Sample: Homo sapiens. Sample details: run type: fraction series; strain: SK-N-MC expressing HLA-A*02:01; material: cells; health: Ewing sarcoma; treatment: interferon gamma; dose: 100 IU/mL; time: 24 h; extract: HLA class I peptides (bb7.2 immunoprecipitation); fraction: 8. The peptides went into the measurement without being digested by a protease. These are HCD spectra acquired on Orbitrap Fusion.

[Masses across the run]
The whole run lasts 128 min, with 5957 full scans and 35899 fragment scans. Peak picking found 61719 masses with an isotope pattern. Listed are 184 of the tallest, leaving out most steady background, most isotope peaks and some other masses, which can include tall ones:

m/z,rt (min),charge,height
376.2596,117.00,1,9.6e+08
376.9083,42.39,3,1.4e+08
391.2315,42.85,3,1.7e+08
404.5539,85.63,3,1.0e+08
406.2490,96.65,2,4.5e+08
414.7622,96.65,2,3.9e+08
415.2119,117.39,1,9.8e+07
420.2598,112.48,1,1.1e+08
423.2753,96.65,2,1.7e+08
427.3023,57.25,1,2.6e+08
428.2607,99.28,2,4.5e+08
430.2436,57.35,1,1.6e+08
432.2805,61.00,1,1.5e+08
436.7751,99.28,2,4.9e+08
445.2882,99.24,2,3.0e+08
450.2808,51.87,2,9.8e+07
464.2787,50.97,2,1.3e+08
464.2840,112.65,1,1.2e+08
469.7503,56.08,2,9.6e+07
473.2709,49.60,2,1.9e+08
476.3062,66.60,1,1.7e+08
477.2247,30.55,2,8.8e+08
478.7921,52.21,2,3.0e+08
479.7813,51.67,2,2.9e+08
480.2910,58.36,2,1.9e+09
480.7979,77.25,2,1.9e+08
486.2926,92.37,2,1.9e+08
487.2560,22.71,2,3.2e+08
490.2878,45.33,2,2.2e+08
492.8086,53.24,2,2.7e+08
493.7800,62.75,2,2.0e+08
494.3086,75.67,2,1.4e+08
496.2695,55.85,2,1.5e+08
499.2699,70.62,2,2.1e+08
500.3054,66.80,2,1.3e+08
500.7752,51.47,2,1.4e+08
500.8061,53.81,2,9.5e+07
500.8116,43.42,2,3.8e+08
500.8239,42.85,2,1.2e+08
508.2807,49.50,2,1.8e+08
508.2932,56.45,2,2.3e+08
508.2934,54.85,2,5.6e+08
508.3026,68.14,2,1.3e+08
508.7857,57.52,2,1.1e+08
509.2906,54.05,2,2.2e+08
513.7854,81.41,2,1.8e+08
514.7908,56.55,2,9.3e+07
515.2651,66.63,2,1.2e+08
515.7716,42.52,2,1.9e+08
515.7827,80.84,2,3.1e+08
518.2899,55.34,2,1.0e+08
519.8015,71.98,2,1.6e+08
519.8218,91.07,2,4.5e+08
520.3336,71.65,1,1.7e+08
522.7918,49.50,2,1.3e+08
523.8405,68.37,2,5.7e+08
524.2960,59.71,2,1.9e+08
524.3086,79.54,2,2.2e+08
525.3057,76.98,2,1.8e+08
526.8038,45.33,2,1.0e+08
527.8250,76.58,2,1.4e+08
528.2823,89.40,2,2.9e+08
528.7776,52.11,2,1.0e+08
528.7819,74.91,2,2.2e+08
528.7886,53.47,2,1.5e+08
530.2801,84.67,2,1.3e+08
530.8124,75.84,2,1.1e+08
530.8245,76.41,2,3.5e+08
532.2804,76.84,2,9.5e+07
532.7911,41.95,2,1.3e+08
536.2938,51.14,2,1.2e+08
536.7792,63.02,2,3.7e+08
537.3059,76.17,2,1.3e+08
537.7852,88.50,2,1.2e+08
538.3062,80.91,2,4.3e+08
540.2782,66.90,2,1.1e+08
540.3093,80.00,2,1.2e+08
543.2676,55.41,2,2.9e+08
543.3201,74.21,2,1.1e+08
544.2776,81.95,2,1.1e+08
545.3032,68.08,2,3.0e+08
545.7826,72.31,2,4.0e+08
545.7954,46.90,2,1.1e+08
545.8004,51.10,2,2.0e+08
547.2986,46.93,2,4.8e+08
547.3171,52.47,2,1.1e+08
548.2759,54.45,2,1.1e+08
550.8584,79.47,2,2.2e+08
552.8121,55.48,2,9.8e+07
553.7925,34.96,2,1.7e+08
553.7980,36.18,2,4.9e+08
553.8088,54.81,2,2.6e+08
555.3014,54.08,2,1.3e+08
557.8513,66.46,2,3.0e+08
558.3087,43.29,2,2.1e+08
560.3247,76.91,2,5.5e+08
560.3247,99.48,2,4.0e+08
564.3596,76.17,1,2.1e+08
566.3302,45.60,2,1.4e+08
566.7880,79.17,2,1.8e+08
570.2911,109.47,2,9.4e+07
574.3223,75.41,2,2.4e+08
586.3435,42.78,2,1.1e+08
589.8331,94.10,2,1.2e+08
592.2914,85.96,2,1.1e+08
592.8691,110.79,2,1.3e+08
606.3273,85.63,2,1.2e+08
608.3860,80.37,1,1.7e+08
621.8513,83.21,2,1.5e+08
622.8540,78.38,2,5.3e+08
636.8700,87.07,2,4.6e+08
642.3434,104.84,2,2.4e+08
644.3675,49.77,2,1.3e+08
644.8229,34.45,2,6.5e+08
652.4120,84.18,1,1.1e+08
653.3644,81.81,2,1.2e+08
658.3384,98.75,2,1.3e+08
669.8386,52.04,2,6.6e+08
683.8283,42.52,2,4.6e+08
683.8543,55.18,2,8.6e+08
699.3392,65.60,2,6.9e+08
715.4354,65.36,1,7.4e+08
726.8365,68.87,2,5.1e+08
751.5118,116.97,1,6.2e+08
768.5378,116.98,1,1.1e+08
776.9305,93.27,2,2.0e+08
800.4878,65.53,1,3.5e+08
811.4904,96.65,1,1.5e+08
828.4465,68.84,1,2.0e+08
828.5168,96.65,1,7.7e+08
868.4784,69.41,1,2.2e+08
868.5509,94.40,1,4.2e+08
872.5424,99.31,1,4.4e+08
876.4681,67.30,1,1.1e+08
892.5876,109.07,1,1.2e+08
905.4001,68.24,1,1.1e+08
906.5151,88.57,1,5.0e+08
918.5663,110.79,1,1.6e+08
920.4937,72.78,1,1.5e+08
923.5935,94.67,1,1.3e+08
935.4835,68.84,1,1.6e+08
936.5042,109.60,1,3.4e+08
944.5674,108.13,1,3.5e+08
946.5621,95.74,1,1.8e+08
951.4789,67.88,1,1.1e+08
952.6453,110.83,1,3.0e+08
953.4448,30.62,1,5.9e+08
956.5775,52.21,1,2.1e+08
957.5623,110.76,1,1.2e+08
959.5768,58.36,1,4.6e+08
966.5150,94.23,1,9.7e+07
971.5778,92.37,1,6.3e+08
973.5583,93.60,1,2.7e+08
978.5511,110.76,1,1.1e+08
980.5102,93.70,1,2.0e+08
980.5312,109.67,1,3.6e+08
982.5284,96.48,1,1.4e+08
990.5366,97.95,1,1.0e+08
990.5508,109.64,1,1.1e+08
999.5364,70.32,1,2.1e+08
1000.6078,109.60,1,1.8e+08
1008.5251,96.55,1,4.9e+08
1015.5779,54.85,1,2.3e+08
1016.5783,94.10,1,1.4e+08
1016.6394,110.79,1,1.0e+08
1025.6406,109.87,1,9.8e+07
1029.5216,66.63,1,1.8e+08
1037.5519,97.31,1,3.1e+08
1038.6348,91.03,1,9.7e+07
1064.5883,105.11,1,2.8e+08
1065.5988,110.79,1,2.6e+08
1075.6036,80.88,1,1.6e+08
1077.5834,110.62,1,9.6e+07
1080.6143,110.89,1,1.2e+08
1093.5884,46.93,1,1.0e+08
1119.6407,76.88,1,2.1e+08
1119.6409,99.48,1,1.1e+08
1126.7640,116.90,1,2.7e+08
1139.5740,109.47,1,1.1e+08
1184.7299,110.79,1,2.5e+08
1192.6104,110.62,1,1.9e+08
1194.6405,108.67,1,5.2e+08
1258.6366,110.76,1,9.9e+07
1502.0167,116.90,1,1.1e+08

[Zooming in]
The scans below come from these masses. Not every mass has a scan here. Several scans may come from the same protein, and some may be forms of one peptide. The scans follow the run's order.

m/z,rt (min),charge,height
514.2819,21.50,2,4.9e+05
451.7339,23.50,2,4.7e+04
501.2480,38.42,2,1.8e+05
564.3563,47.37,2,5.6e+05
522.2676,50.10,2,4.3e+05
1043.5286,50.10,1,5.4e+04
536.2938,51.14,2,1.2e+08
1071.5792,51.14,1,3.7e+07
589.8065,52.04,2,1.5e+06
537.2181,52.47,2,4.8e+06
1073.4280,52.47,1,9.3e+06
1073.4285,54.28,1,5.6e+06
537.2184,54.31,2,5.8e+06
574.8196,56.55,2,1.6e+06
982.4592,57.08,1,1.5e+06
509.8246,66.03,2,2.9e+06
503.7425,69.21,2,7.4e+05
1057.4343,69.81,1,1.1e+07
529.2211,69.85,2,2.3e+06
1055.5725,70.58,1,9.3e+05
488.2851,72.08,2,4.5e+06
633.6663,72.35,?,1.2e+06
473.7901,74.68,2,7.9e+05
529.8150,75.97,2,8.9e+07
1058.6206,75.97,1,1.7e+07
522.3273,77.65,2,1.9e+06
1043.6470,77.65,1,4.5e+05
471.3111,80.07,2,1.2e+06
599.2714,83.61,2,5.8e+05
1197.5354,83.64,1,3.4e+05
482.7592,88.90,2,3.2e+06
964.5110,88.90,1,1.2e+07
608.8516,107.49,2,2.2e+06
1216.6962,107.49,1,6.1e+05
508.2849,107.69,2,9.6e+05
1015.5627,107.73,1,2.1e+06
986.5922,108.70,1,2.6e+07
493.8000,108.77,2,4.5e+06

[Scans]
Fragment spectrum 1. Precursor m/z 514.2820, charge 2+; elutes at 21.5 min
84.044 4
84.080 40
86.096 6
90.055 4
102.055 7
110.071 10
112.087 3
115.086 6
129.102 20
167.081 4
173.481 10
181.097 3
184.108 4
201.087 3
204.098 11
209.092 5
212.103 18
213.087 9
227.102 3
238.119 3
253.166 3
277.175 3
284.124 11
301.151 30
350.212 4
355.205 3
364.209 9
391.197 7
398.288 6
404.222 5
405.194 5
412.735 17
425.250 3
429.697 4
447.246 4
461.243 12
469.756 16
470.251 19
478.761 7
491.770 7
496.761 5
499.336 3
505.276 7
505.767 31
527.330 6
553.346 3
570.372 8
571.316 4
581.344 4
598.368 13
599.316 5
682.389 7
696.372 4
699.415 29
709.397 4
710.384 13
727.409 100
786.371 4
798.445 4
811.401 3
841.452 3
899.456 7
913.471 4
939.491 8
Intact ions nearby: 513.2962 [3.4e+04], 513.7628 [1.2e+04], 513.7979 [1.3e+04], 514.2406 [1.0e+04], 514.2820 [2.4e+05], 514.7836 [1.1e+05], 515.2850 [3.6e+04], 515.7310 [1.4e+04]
Matches:
1. KLREAEPNA | almost certain
Annotation:
- b6, 727.409
- K-NH3 immonium, 84.080
- precursor-NH3^2+, 505.767
- y3, 301.151
- a6, 699.415
- PN internal, 212.103
- b7^2+, 412.735
- b8^2+, 469.756
- b6-NH3, 710.384
- b5, 598.368
- b8-NH3^2+, 461.243
- y3-NH3, 284.124
- y2, 204.098
- b6^2+, 364.209
- a5, 570.372
- y8, 899.456
- E immonium, 102.055
- precursor-H2O^2+, 505.276
- b3, 398.288
- b4, 527.330
- L/I immonium, 86.096
- EP-H2O internal, 209.092
- b7-NH3^2+, 404.222
- b6-H2O, 709.397
- y7, 786.371
- y1, 90.055
- PN-CO internal, 184.108
- b5-NH3, 581.344
- E-H2O immonium, 84.044
- a4, 499.336
- R-NH3 immonium, 112.087
- EA internal, 201.087
- EP internal, 227.102
- b6-H2O^2+, 355.205

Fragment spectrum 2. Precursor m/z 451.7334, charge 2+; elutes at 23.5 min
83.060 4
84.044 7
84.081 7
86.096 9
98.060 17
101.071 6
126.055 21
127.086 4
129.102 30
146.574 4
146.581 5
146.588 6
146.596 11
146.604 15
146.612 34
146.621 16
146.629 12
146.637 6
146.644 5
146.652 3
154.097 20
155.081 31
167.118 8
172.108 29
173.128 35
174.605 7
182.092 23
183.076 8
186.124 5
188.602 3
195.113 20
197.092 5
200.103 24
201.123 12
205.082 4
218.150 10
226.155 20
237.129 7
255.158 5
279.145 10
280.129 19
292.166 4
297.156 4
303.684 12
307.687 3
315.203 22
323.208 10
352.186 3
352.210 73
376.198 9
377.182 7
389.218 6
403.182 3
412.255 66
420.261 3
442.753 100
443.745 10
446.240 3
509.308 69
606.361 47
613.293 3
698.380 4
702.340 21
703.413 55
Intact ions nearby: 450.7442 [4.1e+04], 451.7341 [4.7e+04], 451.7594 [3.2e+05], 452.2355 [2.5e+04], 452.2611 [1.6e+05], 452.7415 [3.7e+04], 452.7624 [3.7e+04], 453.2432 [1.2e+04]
Matches:
1. SLGKNPTDA | more likely than not
Annotation:
- a2, 173.128
- y7, 702.340
- b2, 201.123
- L/I immonium, 86.096
- K-NH3 immonium, 84.081
- y2, 205.082
- b7, 698.380
- y4, 403.182

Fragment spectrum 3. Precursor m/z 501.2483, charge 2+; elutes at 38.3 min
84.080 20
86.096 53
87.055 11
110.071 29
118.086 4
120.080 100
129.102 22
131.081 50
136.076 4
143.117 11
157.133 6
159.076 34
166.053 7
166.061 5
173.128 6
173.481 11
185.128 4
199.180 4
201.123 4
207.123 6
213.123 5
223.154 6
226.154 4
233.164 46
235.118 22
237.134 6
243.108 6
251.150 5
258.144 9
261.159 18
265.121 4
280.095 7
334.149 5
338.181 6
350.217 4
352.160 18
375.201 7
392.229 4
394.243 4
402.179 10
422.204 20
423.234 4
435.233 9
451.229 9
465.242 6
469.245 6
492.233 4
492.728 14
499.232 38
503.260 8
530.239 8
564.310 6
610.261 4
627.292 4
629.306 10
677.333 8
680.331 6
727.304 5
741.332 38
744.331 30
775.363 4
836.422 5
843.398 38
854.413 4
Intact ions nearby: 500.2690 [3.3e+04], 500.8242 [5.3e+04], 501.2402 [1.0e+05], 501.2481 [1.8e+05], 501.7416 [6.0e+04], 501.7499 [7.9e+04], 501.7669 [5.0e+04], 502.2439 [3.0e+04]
Matches:
1. FLNQPHM(ox)V | almost certain
Annotation:
- F immonium, 120.080
- L/I immonium, 86.096
- a2, 233.164
- y6, 741.332
- y4, 499.232
- H immonium, 110.071
- PH internal, 235.118
- b2, 261.159
- precursor-NH3^2+, 492.728
- N immonium, 87.055
- y3, 402.179
- y4-CH4SO, 435.233
- y6-CH4SO, 677.333
- b4, 503.260
- b3, 375.201
- NQ internal, 243.108
- PH-CO internal, 207.123
- y3-CH4SO, 338.181
- precursor-CH4SO^2+, 469.245
- y5, 627.292
- y2, 265.121
- y2-CH4SO, 201.123
- y5-NH3, 610.261
- y1, 118.086
- y7, 854.413
Probably mixed in: SAVDVHINM(ox), charge 2, m/z 501.24; its peaks: b2 159.076, y1 166.053, b3 258.144, y2 280.095, y4 530.239, y5 629.306, y6 744.331, b8 836.422, y7 843.398

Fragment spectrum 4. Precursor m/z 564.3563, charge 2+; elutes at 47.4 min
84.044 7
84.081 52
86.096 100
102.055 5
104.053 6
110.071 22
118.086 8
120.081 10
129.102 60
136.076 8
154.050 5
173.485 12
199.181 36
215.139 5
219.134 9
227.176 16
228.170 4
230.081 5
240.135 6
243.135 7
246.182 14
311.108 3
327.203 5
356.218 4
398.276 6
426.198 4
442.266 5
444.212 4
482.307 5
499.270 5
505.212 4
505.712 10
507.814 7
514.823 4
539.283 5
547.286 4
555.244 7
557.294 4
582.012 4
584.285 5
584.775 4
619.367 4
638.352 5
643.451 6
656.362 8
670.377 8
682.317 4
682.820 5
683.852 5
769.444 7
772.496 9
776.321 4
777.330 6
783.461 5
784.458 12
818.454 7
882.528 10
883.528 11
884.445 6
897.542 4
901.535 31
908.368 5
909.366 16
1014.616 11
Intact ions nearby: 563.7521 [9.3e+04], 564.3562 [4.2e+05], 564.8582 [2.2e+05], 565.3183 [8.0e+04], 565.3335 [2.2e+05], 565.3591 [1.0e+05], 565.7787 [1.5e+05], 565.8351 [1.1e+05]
Matches:
1. ILEKDAVIKV | almost certain
Annotation:
- L/I immonium, 86.096
- K-NH3 immonium, 84.081
- a2, 199.181
- y8, 901.535
- b2, 227.176
- y2, 246.182
- y8-H2O, 883.528
- y9, 1014.616
- b8, 882.528
- y7, 772.496
- y1, 118.086
- b6, 670.377
- b7, 769.444
- E-H2O immonium, 84.044
- y9^2+, 507.814
- LE internal, 243.135
- LE-CO internal, 215.139
- E immonium, 102.055
- y8-H2O^2+, 442.266
- y2-H2O, 228.170
- b3, 356.218
- EKDA internal, 444.212

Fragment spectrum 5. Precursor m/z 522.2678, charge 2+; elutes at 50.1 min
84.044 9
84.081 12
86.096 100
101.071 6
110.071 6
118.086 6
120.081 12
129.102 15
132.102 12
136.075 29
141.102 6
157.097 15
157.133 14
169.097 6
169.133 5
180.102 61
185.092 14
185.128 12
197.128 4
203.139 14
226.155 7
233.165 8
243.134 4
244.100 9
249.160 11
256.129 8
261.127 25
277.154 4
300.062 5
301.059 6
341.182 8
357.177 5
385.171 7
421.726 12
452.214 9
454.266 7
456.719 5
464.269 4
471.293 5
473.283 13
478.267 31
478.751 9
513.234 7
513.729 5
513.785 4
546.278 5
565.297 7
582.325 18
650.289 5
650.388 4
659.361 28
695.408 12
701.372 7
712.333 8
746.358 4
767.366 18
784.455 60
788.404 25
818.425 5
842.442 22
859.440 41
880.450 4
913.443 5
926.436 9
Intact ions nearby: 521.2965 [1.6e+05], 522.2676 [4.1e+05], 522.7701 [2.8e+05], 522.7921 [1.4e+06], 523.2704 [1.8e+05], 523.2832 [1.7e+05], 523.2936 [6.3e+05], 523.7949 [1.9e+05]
Matches:
1. SPAEWGQRL | highly likely
Annotation:
- L/I immonium, 86.096
- y7, 859.440
- y5, 659.361
- y6, 788.404
- a2, 157.097
- b2, 185.092
- y4, 473.283
- y1, 132.102
- E-H2O immonium, 84.044
- y8^2+, 478.751
- b3, 256.129
- b4, 385.171
- Q immonium, 101.071
- b8^2+, 456.719
- a4, 357.177

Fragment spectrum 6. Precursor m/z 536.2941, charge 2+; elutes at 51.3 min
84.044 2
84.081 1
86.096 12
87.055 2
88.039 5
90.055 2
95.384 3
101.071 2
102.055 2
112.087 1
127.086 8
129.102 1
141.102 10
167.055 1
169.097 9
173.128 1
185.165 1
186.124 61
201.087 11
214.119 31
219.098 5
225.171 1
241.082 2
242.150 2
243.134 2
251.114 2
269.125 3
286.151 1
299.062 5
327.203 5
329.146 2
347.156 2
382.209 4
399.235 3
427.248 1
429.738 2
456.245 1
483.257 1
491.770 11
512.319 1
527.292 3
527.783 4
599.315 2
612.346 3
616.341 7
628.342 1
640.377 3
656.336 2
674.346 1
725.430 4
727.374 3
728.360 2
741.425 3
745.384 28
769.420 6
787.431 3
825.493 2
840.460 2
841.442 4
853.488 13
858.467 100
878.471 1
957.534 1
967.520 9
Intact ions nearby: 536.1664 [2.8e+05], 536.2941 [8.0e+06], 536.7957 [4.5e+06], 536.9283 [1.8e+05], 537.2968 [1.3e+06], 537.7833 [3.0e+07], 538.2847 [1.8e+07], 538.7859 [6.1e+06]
Matches:
1. NVIERLQEA | almost certain
Annotation:
- y7, 858.467
- a2, 186.124
- b2, 214.119
- y6, 745.384
- b7, 853.488
- L/I immonium, 86.096
- y2-H2O, 201.087
- b8^2+, 491.770
- y5, 616.341
- b3, 327.203
- y2, 219.098
- b6, 725.430
- precursor-NH3^2+, 527.783
- y7-NH3, 841.442
- IER internal, 399.235
- precursor-H2O^2+, 527.292
- y6-H2O, 727.374
- b5, 612.346
- y1, 90.055
- y6-NH3, 728.360
- y7^2+, 429.738
- E-H2O immonium, 84.044
- y3, 347.156
- IE internal, 243.134
- LQ internal, 242.150
- a1, 87.055
- a7, 825.493
- y3-H2O, 329.146
- E immonium, 102.055
- y5-NH3, 599.315
- Q immonium, 101.071
- y7-H2O, 840.460
- R-NH3 immonium, 112.087
- b7^2+, 427.248
- b8-NH3^2+, 483.257
- IERL internal, 512.319
- y8, 957.534
- b4, 456.245
- ER internal, 286.151

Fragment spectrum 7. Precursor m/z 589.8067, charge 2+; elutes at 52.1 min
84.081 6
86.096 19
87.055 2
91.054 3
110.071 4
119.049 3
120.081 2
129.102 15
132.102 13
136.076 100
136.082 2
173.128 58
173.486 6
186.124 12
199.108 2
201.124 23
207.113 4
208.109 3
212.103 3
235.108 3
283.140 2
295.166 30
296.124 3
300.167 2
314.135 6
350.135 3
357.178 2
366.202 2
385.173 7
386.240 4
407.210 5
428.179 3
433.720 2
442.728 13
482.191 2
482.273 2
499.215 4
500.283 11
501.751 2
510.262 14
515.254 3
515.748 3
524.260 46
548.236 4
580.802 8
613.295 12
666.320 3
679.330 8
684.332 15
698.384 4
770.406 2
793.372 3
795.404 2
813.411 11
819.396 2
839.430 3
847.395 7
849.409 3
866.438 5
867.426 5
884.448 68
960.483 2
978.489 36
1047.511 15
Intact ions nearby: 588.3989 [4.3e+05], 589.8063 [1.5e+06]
Matches:
1. SLGKNPTDAYL | almost certain
Annotation:
- Y immonium, 136.076
- b9, 884.448
- a2, 173.128
- b10^2+, 524.260
- y9, 978.489
- y2, 295.166
- b2, 201.124
- L/I immonium, 86.096
- b10, 1047.511
- b9^2+, 442.728
- y1, 132.102
- GK internal, 186.124
- b8, 813.411
- b5, 500.283
- precursor-H2O^2+, 580.802
- y6, 679.330
- PTDA internal, 385.173
- K-NH3 immonium, 84.081
- PTD internal, 314.135
- b9-NH3, 867.426
- b8^2+, 407.210
- b9-H2O, 866.438
- AY-CO internal, 207.113
- b7, 698.384
- PTDAY internal, 548.236
- b4, 386.240
- b10-NH3^2+, 515.748
- AY internal, 235.108
- b10-H2O^2+, 515.254
- y7, 793.372
- NPTD internal, 428.179
- NP internal, 212.103
- DAY internal, 350.135
- PTD-H2O internal, 296.124
- b9-H2O^2+, 433.720
- y3, 366.202
- GKN internal, 300.167
- b5-H2O, 482.273
- N immonium, 87.055
- b8-H2O, 795.404
- PT internal, 199.108
- y9-H2O, 960.483

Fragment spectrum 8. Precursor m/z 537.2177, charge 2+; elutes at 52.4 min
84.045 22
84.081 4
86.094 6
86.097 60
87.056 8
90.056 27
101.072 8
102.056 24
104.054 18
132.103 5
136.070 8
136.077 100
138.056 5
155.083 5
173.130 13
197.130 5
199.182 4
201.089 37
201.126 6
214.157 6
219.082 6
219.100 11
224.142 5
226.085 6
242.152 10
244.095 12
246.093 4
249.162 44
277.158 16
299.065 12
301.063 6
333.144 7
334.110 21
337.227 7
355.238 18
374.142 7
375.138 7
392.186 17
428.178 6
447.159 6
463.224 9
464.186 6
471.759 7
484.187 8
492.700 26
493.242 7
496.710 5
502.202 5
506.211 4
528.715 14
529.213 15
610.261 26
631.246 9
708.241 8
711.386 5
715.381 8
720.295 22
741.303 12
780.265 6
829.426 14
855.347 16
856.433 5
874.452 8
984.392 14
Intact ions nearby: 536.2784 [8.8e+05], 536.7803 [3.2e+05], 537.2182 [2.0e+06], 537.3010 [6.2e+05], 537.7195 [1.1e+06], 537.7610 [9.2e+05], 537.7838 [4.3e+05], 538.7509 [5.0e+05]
Matches:
1. YLDAM(ox)MNEA | almost certain
Annotation:
- Y immonium, 136.077
- L/I immonium, 86.097
- a2, 249.162
- y2-H2O, 201.089
- y1, 90.056
- b5, 610.261
- E immonium, 102.056
- E-H2O immonium, 84.045
- DAM(ox) internal, 334.110
- M immonium, 104.054
- b3, 392.186
- b2, 277.158
- b7, 855.347
- precursor-NH3^2+ isotope, 529.213
- b8, 984.392
- precursor-NH3^2+, 528.715
- b6, 741.303
- NE internal, 244.095
- y2, 219.100
- b4, 463.224
- N immonium, 87.056
- MNE internal, 375.138
- y3, 333.144
- y4-NH3, 447.159
- y4, 464.186
- NE-H2O internal, 226.085
- AM(ox) internal, 219.082
- y7-NH3, 780.265
- MN internal, 246.093

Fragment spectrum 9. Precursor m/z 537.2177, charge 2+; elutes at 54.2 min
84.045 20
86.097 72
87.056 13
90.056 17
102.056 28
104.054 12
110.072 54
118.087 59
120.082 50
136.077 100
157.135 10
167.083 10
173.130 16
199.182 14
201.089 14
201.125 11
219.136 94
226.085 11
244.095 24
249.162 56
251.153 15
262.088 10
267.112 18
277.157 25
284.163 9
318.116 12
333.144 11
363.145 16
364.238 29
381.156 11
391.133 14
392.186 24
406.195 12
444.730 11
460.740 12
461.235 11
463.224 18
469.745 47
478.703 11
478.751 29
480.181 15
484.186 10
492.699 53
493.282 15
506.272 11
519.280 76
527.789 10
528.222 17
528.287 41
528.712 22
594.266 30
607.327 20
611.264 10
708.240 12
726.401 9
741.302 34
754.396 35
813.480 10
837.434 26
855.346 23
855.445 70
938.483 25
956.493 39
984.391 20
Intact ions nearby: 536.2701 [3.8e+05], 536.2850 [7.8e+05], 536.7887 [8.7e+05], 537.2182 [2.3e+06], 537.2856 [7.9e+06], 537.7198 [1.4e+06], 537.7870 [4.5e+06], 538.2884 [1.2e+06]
Same precursor as scan 8, but 2 min later. A modification may sit on another residue here, which would move the fragments between the two sites. Recurring here: that scan's b2, b3, b4, b6, b7, b8, y1 and y3.
Matches:
1. YLDAMM(ox)NEA | almost certain
Annotation:
- Y immonium, 136.077
- L/I immonium, 86.097
- a2, 249.162
- b6, 741.302
- b5, 594.266
- E immonium, 102.056
- b2, 277.157
- b3, 392.186
- b7, 855.346
- precursor-NH3^2+, 528.712
- E-H2O immonium, 84.045
- b8, 984.391
- b4, 463.224
- precursor-H2O^2+, 528.222
- y1, 90.056
- y4, 480.181
- M(ox)NE internal, 391.133
- y2-H2O, 201.089
- N immonium, 87.056
- M immonium, 104.054
- DAM internal, 318.116
- y3, 333.144

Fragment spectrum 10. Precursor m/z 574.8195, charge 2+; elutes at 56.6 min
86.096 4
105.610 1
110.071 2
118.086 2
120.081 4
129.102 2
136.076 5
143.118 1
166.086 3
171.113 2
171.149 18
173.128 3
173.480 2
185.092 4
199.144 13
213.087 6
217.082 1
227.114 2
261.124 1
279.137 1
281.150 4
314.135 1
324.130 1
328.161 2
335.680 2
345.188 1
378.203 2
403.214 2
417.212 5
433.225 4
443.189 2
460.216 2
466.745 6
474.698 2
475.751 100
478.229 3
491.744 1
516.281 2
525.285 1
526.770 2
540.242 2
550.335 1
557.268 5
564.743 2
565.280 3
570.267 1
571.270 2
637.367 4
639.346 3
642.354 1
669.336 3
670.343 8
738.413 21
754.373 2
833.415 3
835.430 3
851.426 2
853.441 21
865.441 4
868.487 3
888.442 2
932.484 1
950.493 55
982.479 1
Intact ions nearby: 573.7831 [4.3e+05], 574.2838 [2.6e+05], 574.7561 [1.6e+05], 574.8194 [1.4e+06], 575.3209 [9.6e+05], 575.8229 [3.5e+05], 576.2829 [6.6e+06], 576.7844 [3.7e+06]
Matches:
1. VVPDTSRIYV | almost certain
Annotation:
- y8^2+, 475.751
- y8, 950.493
- y6, 738.413
- y7, 853.441
- a2, 171.149
- b2, 199.144
- y8-H2O^2+, 466.745
- PD internal, 213.087
- Y immonium, 136.076
- PDTSR internal, 557.268
- y2, 281.150
- PD-CO internal, 185.092
- y5, 637.367
- L/I immonium, 86.096
- y7-H2O, 835.430
- b8, 868.487
- b7^2+, 378.203
- b9^2+, 516.281
- DTSR internal, 460.216
- y1, 118.086
- TSR internal, 345.188
- PDT internal, 314.135
- y9^2+, 525.285
- DT internal, 217.082
- y4, 550.335
- y8-H2O, 932.484

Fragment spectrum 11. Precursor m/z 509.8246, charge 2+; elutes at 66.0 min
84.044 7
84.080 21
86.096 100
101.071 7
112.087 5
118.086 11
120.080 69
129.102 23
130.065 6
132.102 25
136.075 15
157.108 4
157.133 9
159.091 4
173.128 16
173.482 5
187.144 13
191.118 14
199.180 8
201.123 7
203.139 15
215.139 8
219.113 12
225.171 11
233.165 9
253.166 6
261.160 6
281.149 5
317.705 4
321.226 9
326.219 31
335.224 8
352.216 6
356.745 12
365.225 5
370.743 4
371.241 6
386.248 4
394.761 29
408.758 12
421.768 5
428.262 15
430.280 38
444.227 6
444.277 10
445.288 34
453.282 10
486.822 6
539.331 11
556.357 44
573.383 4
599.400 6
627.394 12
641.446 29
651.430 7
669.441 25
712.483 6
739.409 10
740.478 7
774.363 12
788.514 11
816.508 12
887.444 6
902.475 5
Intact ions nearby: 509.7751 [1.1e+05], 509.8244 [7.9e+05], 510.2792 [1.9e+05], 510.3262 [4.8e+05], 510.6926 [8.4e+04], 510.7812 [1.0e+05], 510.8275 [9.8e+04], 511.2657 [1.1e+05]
Matches:
1. RLTGKLFAL | almost certain
Annotation:
- L/I immonium, 86.096
- F immonium, 120.080
- b5, 556.357
- b6-H2O^2+, 326.219
- a6, 641.446
- b6, 669.441
- y1, 132.102
- K-NH3 immonium, 84.080
- y2, 203.139
- b4, 428.262
- FA-CO internal, 191.118
- LT-CO internal, 187.144
- FA internal, 219.113
- b7, 816.508
- b7^2+, 408.758
- a7, 788.514
- b5-NH3, 539.331
- b8^2+, 444.277
- LF-CO internal, 233.165
- b6^2+, 335.224
- LT internal, 215.139
- b6-H2O, 651.430
- b2-NH3, 253.166
- b3, 371.241
- LF internal, 261.160
- R-NH3 immonium, 112.087

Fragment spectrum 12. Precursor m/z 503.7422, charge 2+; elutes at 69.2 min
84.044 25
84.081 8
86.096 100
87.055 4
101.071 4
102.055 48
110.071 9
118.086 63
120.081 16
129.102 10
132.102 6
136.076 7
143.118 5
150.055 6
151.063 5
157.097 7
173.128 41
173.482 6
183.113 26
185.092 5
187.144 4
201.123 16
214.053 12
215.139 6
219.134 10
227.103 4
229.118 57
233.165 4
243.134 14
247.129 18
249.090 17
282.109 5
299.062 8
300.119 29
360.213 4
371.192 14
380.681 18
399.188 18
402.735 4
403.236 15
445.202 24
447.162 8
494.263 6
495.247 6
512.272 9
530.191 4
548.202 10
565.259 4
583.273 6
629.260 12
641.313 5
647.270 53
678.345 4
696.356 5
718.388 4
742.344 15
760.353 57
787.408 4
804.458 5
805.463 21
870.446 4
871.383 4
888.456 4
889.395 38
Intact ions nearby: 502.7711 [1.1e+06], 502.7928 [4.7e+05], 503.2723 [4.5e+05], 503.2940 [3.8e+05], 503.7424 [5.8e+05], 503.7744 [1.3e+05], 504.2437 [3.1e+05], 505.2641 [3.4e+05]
Matches:
1. TM(ox)PSDVLEV | almost certain
Annotation:
- L/I immonium, 86.096
- y1, 118.086
- b7, 760.353
- y2-H2O, 229.118
- b6, 647.270
- E immonium, 102.055
- b8, 889.395
- PSD internal, 300.119
- E-H2O immonium, 84.044
- PSDV internal, 399.188
- y2, 247.129
- b2, 249.090
- b7-H2O, 742.344
- LE internal, 243.134
- b6-H2O, 629.260
- b5, 548.202
- PSDVL internal, 512.272
- b6-CH4SO, 583.273
- LE-CO internal, 215.139
- PSD-H2O internal, 282.109
- b7-CH4SO, 696.356
- b2-CH4SO, 185.092
- PSDVLE internal, 641.313
- b8-H2O, 871.383
- b5-H2O, 530.191
- y3, 360.213

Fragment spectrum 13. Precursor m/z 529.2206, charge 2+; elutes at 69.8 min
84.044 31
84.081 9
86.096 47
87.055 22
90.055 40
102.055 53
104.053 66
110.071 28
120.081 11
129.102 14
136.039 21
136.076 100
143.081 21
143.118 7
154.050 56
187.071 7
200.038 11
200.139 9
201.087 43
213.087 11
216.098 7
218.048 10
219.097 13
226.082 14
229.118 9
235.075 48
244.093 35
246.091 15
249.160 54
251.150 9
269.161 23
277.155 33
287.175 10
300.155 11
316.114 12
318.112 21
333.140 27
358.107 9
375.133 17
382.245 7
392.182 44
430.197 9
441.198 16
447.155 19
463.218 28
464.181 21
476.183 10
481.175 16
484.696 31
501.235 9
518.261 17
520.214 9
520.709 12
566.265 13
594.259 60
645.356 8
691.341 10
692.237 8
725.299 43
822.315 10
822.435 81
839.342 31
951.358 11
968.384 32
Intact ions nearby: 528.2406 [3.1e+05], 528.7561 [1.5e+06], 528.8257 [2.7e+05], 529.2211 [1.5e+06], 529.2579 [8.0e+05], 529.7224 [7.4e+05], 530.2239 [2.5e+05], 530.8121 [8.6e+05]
Relative to scan 8, this peptide measures about 15.99 Da lighter. Shared peaks include scan 8's b2, b3, b4, y1, y2, y3 and y4. Shifted by that mass: that scan's b5 to 594.259, b6 to 725.299, b7 to 839.342, b8 to 968.384.
Matches:
1. YLDAMMNEA | almost certain
Annotation:
- Y immonium, 136.076
- M immonium, 104.053
- b5, 594.259
- a2, 249.160
- E immonium, 102.055
- L/I immonium, 86.096
- b3, 392.182
- b6, 725.299
- y2-H2O, 201.087
- y1, 90.055
- NE internal, 244.093
- b2, 277.155
- b8, 968.384
- b7, 839.342
- E-H2O immonium, 84.044
- b4, 463.218
- y3, 333.140
- N immonium, 87.055
- y4, 464.181
- DAM internal, 318.112
- y4-NH3, 447.155
- MNE internal, 375.133
- MN internal, 246.091
- NE-H2O internal, 226.082
- a5, 566.265
- y2, 219.097
- precursor-NH3^2+, 520.709
- y3-NH3, 316.114
- LDA internal, 300.155
- b8-NH3, 951.358
- b7-NH3, 822.315
- LD internal, 229.118
- precursor-H2O^2+, 520.214
- NE-CO internal, 216.098
- DA internal, 187.071

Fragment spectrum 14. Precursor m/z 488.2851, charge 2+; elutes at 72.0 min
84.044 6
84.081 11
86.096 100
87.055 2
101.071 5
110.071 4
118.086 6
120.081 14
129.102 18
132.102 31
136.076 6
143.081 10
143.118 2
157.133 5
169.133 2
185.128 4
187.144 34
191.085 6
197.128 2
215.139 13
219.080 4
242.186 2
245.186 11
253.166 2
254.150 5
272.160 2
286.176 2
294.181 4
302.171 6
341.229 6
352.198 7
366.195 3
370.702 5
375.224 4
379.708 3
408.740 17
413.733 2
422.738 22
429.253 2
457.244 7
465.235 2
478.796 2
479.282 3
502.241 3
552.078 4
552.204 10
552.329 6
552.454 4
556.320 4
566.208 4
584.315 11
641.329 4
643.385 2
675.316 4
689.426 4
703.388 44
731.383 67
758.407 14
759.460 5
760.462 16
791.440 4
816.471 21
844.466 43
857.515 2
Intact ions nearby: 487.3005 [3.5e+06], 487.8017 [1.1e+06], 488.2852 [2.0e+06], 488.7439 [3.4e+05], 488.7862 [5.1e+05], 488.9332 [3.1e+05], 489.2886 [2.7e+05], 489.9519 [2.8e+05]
Matches:
1. ALREGGFLL | highly likely
Annotation:
- L/I immonium, 86.096
- b7, 731.383
- a7, 703.388
- b8, 844.466
- y1, 132.102
- b8^2+, 422.738
- a8, 816.471
- F immonium, 120.081
- b6, 584.315
- y2, 245.186
- E-H2O immonium, 84.044
- b3, 341.229
- a2, 157.133
- a6, 556.320
- y7, 791.440
- b2, 185.128
- b7^2+, 366.195
- precursor-H2O^2+, 479.282
- b8-H2O^2+, 413.733
Probably mixed in: SMPPVYPSV, charge 2, m/z 488.74; its peaks: y1 118.086, b2 219.080, y3 302.171, y4 465.235, b6 675.316, y7 758.407

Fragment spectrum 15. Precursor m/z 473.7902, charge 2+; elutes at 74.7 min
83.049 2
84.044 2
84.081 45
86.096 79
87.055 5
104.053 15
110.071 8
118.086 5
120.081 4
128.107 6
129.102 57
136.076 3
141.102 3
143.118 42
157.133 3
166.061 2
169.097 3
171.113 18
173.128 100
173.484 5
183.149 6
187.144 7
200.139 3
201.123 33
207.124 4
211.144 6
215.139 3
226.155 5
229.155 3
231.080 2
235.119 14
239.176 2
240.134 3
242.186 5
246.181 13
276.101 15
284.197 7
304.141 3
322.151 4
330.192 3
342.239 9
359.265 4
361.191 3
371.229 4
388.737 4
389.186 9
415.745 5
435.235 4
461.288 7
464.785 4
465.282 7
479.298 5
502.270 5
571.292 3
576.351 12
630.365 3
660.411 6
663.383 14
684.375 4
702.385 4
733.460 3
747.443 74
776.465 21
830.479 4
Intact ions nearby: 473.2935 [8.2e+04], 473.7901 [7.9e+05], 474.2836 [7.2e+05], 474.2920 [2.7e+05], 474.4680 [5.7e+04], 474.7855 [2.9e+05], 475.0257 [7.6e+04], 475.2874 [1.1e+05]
Matches:
1. GLLSPHPLL | almost certain
Annotation:
- L/I immonium, 86.096
- a2, 143.118
- y7, 776.465
- b2, 171.113
- y6, 663.383
- y5, 576.351
- y3, 342.239
- H immonium, 110.071
- y4-H2O, 461.288
- b3, 284.197
- y4, 479.298
- SPH internal, 322.151
- y7^2+, 388.737
- b4, 371.229
- LSPH internal, 435.235
- precursor-H2O^2+, 464.785
- SPH-H2O internal, 304.141
Probably mixed in: SISGMLLKV, charge 2, m/z 474.28; its peaks: y1 118.086, b2 201.123, y2 246.181, y3 359.265, y6 660.411, b7 702.385, y7 747.443, b8 830.479

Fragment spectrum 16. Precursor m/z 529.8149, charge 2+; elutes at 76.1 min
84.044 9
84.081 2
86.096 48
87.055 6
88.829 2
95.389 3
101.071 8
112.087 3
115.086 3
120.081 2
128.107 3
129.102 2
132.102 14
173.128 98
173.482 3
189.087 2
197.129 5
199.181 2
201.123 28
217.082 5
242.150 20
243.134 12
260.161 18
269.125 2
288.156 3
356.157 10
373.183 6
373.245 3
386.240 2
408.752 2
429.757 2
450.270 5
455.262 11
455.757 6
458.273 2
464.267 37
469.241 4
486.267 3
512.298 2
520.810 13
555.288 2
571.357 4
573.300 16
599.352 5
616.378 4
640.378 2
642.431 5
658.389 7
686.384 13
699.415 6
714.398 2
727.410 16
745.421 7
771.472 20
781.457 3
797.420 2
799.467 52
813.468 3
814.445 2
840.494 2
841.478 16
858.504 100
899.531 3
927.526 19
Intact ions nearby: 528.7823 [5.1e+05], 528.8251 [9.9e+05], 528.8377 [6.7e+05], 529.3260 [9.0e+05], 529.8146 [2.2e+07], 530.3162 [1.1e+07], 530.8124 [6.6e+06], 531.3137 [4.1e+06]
Matches:
1. SLSERLLQL | almost certain
Annotation:
- y7, 858.504
- a2, 173.128
- b7, 799.467
- L/I immonium, 86.096
- b8^2+, 464.267
- b2, 201.123
- y6, 771.472
- y2-H2O, 242.150
- b8, 927.526
- y2, 260.161
- b5, 573.300
- y7-NH3, 841.478
- y1, 132.102
- precursor-H2O^2+, 520.810
- b6, 686.384
- y2-NH3, 243.134
- b8-H2O^2+, 455.262
- E-H2O immonium, 84.044
- Q immonium, 101.071
- a6, 658.389
- b8-NH3^2+, 455.757
- SER internal, 373.183
- y5, 642.431
- SE internal, 217.082
- a8, 899.531
- LSER internal, 486.267
- y3, 373.245
- R-NH3 immonium, 112.087
- b3, 288.156
- b7-H2O, 781.457
- y6^2+, 386.240
- y7^2+, 429.757
- SE-CO internal, 189.087
- y7-H2O, 840.494
- b5-H2O, 555.288

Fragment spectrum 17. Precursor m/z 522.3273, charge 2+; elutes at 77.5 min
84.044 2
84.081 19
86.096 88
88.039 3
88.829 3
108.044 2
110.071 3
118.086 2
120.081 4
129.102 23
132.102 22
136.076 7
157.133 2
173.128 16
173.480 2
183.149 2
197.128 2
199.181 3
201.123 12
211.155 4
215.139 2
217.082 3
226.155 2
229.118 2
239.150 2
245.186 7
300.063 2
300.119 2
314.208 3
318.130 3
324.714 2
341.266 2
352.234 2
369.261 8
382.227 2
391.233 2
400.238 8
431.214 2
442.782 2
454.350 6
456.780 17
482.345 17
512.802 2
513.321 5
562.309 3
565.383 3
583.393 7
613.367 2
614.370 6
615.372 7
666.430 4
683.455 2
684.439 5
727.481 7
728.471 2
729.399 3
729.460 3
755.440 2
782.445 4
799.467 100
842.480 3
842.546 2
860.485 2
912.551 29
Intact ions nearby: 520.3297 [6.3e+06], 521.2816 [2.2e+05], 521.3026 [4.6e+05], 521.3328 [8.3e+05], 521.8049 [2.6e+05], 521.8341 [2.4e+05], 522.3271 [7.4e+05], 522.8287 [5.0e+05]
Matches:
1. RVLITTDLL | almost certain
Annotation:
- b7, 799.467
- L/I immonium, 86.096
- b8, 912.551
- y1, 132.102
- b8^2+, 456.780
- b4, 482.345
- DL-CO internal, 201.123
- b7^2+, 400.238
- b3, 369.261
- b5, 583.393
- y2, 245.186
- a4, 454.350
- precursor-H2O^2+, 513.321
- b6, 684.439
- b7-NH3, 782.445
- b6-H2O, 666.430
- TTD internal, 318.130
- b5-H2O, 565.383
- y5, 562.309
- D immonium, 88.039
- TD internal, 217.082
- b3-NH3, 352.234
- b2-NH3, 239.150
- DL internal, 229.118
- b7-H2O^2+, 391.233
- IT-H2O internal, 197.128
- TTD-H2O internal, 300.119
- a3, 341.266
- ITTD internal, 431.214
- IT internal, 215.139

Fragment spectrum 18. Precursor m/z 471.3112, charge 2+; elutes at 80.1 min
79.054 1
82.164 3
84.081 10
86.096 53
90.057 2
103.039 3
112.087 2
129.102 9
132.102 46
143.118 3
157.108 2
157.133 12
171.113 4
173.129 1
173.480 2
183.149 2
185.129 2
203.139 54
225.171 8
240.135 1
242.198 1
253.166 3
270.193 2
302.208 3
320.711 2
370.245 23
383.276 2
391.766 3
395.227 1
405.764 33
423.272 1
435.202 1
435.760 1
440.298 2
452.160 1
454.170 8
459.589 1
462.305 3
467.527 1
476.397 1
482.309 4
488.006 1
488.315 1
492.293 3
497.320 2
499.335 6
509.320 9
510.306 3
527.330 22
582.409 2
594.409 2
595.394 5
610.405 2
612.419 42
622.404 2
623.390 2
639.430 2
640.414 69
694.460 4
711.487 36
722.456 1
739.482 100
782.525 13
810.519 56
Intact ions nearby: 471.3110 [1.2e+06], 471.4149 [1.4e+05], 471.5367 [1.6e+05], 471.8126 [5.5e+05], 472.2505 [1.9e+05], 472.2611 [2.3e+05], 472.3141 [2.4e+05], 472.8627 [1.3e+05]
Matches:
1. RILGSLVAI | almost certain
Annotation:
- b7, 739.482
- b6, 640.414
- b8, 810.519
- y2, 203.139
- L/I immonium, 86.096
- y1, 132.102
- a6, 612.419
- a7, 711.487
- b8^2+, 405.764
- b7^2+, 370.245
- b5, 527.330
- a8, 782.525
- b5-H2O, 509.320
- a5, 499.335
- LG internal, 171.113
- b2-NH3, 253.166
- precursor-H2O^2+, 462.305
- LG-CO internal, 143.118
- y3, 302.208
- b5-NH3, 510.306
- y2-H2O, 185.129
- R-NH3 immonium, 112.087
- b4, 440.298
- b6-H2O, 622.404
- b2, 270.193
- b6-NH3, 623.390
- b6^2+, 320.711
- b3, 383.276
- b7-NH3, 722.456
- a2, 242.198
- b4-NH3, 423.272

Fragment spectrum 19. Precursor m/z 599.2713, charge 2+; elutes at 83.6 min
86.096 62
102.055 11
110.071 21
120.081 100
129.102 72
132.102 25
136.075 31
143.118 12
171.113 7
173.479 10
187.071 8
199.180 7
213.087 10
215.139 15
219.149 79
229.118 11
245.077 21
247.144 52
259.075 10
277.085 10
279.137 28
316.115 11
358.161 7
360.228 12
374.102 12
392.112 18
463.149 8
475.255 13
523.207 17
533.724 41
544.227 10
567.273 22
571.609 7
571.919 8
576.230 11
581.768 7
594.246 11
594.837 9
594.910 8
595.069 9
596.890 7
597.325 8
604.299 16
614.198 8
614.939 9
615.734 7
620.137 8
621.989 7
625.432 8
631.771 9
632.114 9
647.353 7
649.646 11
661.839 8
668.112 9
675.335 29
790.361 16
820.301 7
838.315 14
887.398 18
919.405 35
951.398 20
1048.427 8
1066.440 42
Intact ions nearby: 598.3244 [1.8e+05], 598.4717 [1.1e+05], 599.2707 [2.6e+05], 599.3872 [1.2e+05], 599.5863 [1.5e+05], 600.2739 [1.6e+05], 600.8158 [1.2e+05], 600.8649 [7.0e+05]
Matches:
1. FVLDEADEM(ox)L | almost certain
Annotation:
- F immonium, 120.081
- a2, 219.149
- L/I immonium, 86.096
- b2, 247.144
- b9, 1066.440
- b8, 919.405
- b6, 675.335
- y2, 279.137
- y1, 132.102
- precursor-CH4SO^2+, 567.273
- DE internal, 245.077
- y8, 951.398
- y8-CH4SO, 887.398
- DEM(ox) internal, 392.112
- y4, 523.207
- b7, 790.361
- b5, 604.299
- y2-CH4SO, 215.139
- y7, 838.315
- b4, 475.255
- b3, 360.228
- DEM(ox)-H2O internal, 374.102
- DEA internal, 316.115
- y5, 594.246
- LD internal, 229.118
- E immonium, 102.055
- y5-H2O, 576.230
- EM(ox)-H2O internal, 259.075
- EM(ox) internal, 277.085
- ADEM(ox) internal, 463.149
- AD internal, 187.071
- b9-H2O, 1048.427
- y7-H2O, 820.301
- LDE internal, 358.161

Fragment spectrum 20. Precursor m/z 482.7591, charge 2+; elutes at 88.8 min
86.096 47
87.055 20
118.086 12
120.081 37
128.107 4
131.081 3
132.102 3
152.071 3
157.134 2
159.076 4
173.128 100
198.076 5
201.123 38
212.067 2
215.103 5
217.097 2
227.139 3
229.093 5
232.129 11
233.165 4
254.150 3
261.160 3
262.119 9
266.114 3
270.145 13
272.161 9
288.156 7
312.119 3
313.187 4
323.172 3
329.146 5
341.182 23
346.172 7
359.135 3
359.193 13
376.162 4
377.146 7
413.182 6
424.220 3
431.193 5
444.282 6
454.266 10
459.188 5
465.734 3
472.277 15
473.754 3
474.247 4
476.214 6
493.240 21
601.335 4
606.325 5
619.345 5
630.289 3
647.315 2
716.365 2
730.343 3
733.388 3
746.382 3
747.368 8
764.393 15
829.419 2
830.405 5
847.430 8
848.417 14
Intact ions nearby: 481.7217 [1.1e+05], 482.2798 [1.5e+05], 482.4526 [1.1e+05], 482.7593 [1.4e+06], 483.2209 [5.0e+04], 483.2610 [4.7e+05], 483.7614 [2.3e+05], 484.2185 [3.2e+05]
Matches:
1. SLSAIFNNV | almost certain
Annotation:
- a2, 173.128
- L/I immonium, 86.096
- b2, 201.123
- F immonium, 120.081
- b4-H2O, 341.182
- y4, 493.240
- N immonium, 87.055
- y7, 764.393
- b5, 472.277
- b4, 359.193
- b3-H2O, 270.145
- y1, 118.086
- y2, 232.129
- b5-H2O, 454.266
- FN internal, 262.119
- LSA internal, 272.161
- y7-NH3, 747.368
- b8, 847.430
- b3, 288.156
- y3, 346.172
- y4-NH3, 476.214
- a5, 444.282
- y2-NH3, 215.103
- b8-NH3, 830.405
- y3-NH3, 329.146
- b6, 619.345
- y5, 606.325
- NN internal, 229.093
- SA internal, 159.076
- IF-CO internal, 233.165
- FNN internal, 376.162
- b6-H2O, 601.335
- precursor-NH3^2+, 474.247
- b7, 733.388
- LSA-H2O internal, 254.150
- IF internal, 261.160
- precursor-H2O^2+, 473.754
- SA-CO internal, 131.081
- y7-H2O, 746.382
- b8-H2O, 829.419
- b7-NH3, 716.365

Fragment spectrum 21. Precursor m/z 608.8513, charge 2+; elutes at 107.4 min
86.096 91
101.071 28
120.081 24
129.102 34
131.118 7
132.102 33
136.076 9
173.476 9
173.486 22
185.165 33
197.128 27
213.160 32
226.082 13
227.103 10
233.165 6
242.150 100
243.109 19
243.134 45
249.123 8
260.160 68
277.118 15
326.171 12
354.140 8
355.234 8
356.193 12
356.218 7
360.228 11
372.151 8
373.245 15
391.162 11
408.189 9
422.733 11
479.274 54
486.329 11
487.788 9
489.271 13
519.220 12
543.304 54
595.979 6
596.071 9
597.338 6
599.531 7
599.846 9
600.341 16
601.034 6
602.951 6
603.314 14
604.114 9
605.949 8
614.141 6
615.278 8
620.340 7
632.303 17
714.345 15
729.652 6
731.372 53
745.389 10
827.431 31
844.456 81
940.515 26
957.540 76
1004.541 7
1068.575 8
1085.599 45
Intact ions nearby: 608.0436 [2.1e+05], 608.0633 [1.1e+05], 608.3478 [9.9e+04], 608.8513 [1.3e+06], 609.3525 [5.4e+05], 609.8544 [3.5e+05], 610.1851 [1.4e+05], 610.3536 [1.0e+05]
Matches:
1. VLFENQLLQI | almost certain
Annotation:
- y2-H2O, 242.150
- L/I immonium, 86.096
- b7, 844.456
- b8, 957.540
- y2, 260.160
- b6, 731.372
- y2-NH3, 243.134
- b9, 1085.599
- a2, 185.165
- y1, 132.102
- b2, 213.160
- b7-NH3, 827.431
- Q immonium, 101.071
- b8-NH3, 940.515
- F immonium, 120.081
- NQ internal, 243.109
- precursor-NH3^2+, 600.341
- y3, 373.245
- FE internal, 277.118
- b6-NH3, 714.345
- b5, 603.314
- b4, 489.271
- FENQ internal, 519.220
- NQL internal, 356.193
- FEN internal, 391.162
- y4, 486.329
- b3, 360.228
- precursor-H2O^2+, 599.846
- FE-CO internal, 249.123
- b9-NH3, 1068.575
- y3-H2O, 355.234
- ENQ-H2O internal, 354.140
- ENQ internal, 372.151
- y8, 1004.541
- y3-NH3, 356.218

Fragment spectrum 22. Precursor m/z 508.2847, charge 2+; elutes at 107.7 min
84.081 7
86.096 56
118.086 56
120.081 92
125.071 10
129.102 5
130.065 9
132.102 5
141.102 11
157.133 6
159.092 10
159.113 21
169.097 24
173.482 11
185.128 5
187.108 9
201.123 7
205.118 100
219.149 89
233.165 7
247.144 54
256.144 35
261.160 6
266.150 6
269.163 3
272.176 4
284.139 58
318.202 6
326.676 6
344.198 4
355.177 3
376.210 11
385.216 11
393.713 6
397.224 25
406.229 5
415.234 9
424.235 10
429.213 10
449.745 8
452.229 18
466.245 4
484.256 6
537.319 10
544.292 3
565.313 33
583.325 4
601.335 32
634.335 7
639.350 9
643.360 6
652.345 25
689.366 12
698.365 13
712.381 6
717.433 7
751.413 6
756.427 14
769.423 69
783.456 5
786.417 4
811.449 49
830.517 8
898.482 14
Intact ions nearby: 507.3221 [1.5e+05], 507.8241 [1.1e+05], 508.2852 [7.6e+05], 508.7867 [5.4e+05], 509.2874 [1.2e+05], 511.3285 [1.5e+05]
Matches:
1. FVPAPWLSV | almost certain
Annotation:
- y2, 205.118
- F immonium, 120.081
- a2, 219.149
- y7, 769.423
- PW internal, 284.139
- L/I immonium, 86.096
- y1, 118.086
- b2, 247.144
- b7, 811.449
- PW-CO internal, 256.144
- PAPWL internal, 565.313
- y5, 601.335
- PAPWLS internal, 652.345
- b4-H2O, 397.224
- PA internal, 169.097
- PAPW internal, 452.229
- b8, 898.482
- b6, 698.365
- PA-CO internal, 141.102
- W immonium, 159.092
- b4, 415.234
- y2-H2O, 187.108
- LS internal, 201.123
- y3, 318.202
- PAP internal, 266.150
- y7-H2O, 751.413
- PWLS internal, 484.256
- a7, 783.456
- y5-H2O, 583.325
- b3, 344.198
- APW internal, 355.177

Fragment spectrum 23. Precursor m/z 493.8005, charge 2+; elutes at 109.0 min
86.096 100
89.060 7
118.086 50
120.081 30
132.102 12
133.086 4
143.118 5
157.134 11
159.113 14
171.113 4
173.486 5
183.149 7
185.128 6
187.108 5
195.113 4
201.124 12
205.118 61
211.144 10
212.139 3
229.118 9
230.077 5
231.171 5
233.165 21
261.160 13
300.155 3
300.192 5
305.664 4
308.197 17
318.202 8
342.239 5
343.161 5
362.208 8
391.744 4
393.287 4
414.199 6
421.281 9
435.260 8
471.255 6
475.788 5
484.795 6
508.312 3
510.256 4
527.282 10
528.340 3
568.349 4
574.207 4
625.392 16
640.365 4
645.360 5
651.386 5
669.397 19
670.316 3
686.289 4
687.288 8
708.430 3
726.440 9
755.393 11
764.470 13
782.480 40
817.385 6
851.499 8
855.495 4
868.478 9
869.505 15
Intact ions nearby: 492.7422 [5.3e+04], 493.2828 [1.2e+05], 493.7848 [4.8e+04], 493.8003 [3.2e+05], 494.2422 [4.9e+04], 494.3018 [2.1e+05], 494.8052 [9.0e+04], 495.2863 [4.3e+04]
Matches:
1. FLTPPLLSV | almost certain
Annotation:
- L/I immonium, 86.096
- y2, 205.118
- y1, 118.086
- b7, 782.480
- F immonium, 120.081
- a2, 233.165
- b6, 669.397
- PPL internal, 308.197
- y6, 625.392
- b8, 869.505
- b7-H2O, 764.470
- b2, 261.160
- LS internal, 201.124
- PL internal, 211.144
- y7, 726.440
- PPLL internal, 421.281
- y3, 318.202
- b3, 362.208
- b8-H2O, 851.499
- PL-CO internal, 183.149
- precursor-H2O^2+, 484.795
- y2-H2O, 187.108
- b6-H2O, 651.386
- y3-H2O, 300.192
- PP internal, 195.113
- y7-H2O, 708.430
- PPLLS internal, 508.312
- y5, 528.340

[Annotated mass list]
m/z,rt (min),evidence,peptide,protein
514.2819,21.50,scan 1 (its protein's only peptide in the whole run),KLREAEPNA,MICAL3 (rests on one peptide)
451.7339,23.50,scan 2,SLGKNPTDA (uncertain),"MYL12B, if the peptide is right"
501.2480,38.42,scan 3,FLNQPHM(ox)V,FASN
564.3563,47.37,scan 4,ILEKDAVIKV,AMOTL2
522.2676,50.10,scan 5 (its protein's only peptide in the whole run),SPAEWGQRL,GPR108 (rests on one peptide)
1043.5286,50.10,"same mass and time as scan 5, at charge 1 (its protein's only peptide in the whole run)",SPAEWGQRL,GPR108 (rests on one peptide)
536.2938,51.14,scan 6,NVIERLQEA,UXT
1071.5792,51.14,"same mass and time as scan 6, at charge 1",NVIERLQEA,UXT
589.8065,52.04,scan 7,SLGKNPTDAYL,MYL12B
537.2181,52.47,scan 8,YLDAM(ox)MNEA,MYL12B (or a close relative)
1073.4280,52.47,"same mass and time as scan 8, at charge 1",YLDAM(ox)MNEA,MYL12B (or a close relative)
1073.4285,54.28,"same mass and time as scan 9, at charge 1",YLDAMM(ox)NEA,MYL12B (or a close relative)
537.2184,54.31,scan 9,YLDAMM(ox)NEA,MYL12B (or a close relative)
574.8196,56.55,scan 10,VVPDTSRIYV,UXT
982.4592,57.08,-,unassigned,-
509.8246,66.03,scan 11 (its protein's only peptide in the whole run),RLTGKLFAL,CAMK1G (rests on one peptide)
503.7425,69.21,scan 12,TM(ox)PSDVLEV,EIF4A1
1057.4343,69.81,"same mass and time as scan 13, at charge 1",YLDAMMNEA,MYL12B (or a close relative)
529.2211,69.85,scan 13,YLDAMMNEA,MYL12B (or a close relative)
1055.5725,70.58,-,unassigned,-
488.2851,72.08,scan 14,ALREGGFLL,FASN
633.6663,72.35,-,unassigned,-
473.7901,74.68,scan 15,GLLSPHPLL,FASN
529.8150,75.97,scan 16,SLSERLLQL,AMOTL2
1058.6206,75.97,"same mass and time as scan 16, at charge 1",SLSERLLQL,AMOTL2
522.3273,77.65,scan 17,RVLITTDLL,EIF4A1 (or a close relative)
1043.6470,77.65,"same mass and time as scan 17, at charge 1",RVLITTDLL,EIF4A1 (or a close relative)
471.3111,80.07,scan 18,RILGSLVAI,SLC29A1
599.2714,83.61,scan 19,FVLDEADEM(ox)L,EIF4A1 (or a close relative)
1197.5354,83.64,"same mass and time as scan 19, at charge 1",FVLDEADEM(ox)L,EIF4A1 (or a close relative)
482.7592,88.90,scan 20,SLSAIFNNV,SLC29A1
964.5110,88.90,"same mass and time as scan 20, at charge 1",SLSAIFNNV,SLC29A1
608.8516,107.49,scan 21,VLFENQLLQI,AP2A1 (or a close relative)
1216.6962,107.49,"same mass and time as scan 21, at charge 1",VLFENQLLQI,AP2A1 (or a close relative)
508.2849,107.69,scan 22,FVPAPWLSV,AP2A1 (or a close relative)
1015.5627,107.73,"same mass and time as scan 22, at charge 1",FVPAPWLSV,AP2A1 (or a close relative)
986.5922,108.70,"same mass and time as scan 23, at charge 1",FLTPPLLSV,AP2A1
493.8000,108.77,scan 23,FLTPPLLSV,AP2A1

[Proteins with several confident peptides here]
- Scans 3, 14 and 15: 3 peptides of Fatty acid synthase (FASN, P49327). These scans cover residues 1258-1266, 1335-1343 and 2098-2105 of its 2511 residues.
- Scans 4 and 16: 2 peptides of Angiomotin-like protein 2 (AMOTL2, Q9Y2J4). These scans cover residues 157-165 and 636-645 of its 779 residues.
- Scans 6 and 10: 2 peptides of Protein UXT (UXT, Q9UBK9). These scans cover residues 54-62 and 82-91 of its 157 residues.
- Scans 7, 8, 9 and 13: 2 peptides of Myosin regulatory light chain 12B (MYL12B, O14950). These scans cover residues 60-77 of its 172 residues. 1 of the peptides could also come from a close relative. Scan 2 may belong here too.
- Scans 12, 17 and 19: 3 peptides of Eukaryotic initiation factor 4A-I (EIF4A1, P60842). These scans cover residues 179-188, 215-223 and 324-332 of its 406 residues. 2 of the peptides could also come from a close relative.
- Scans 18 and 20: 2 peptides of Equilibrative nucleoside transporter 1 (SLC29A1, Q99808). These scans cover residues 75-83 and 111-119 of its 456 residues.
- Scans 21, 22 and 23: 3 peptides of AP-2 complex subunit alpha-1 (AP2A1, O95782). These scans cover residues 251-259, 754-763 and 834-842 of its 977 residues. 2 of the peptides could also come from a close relative.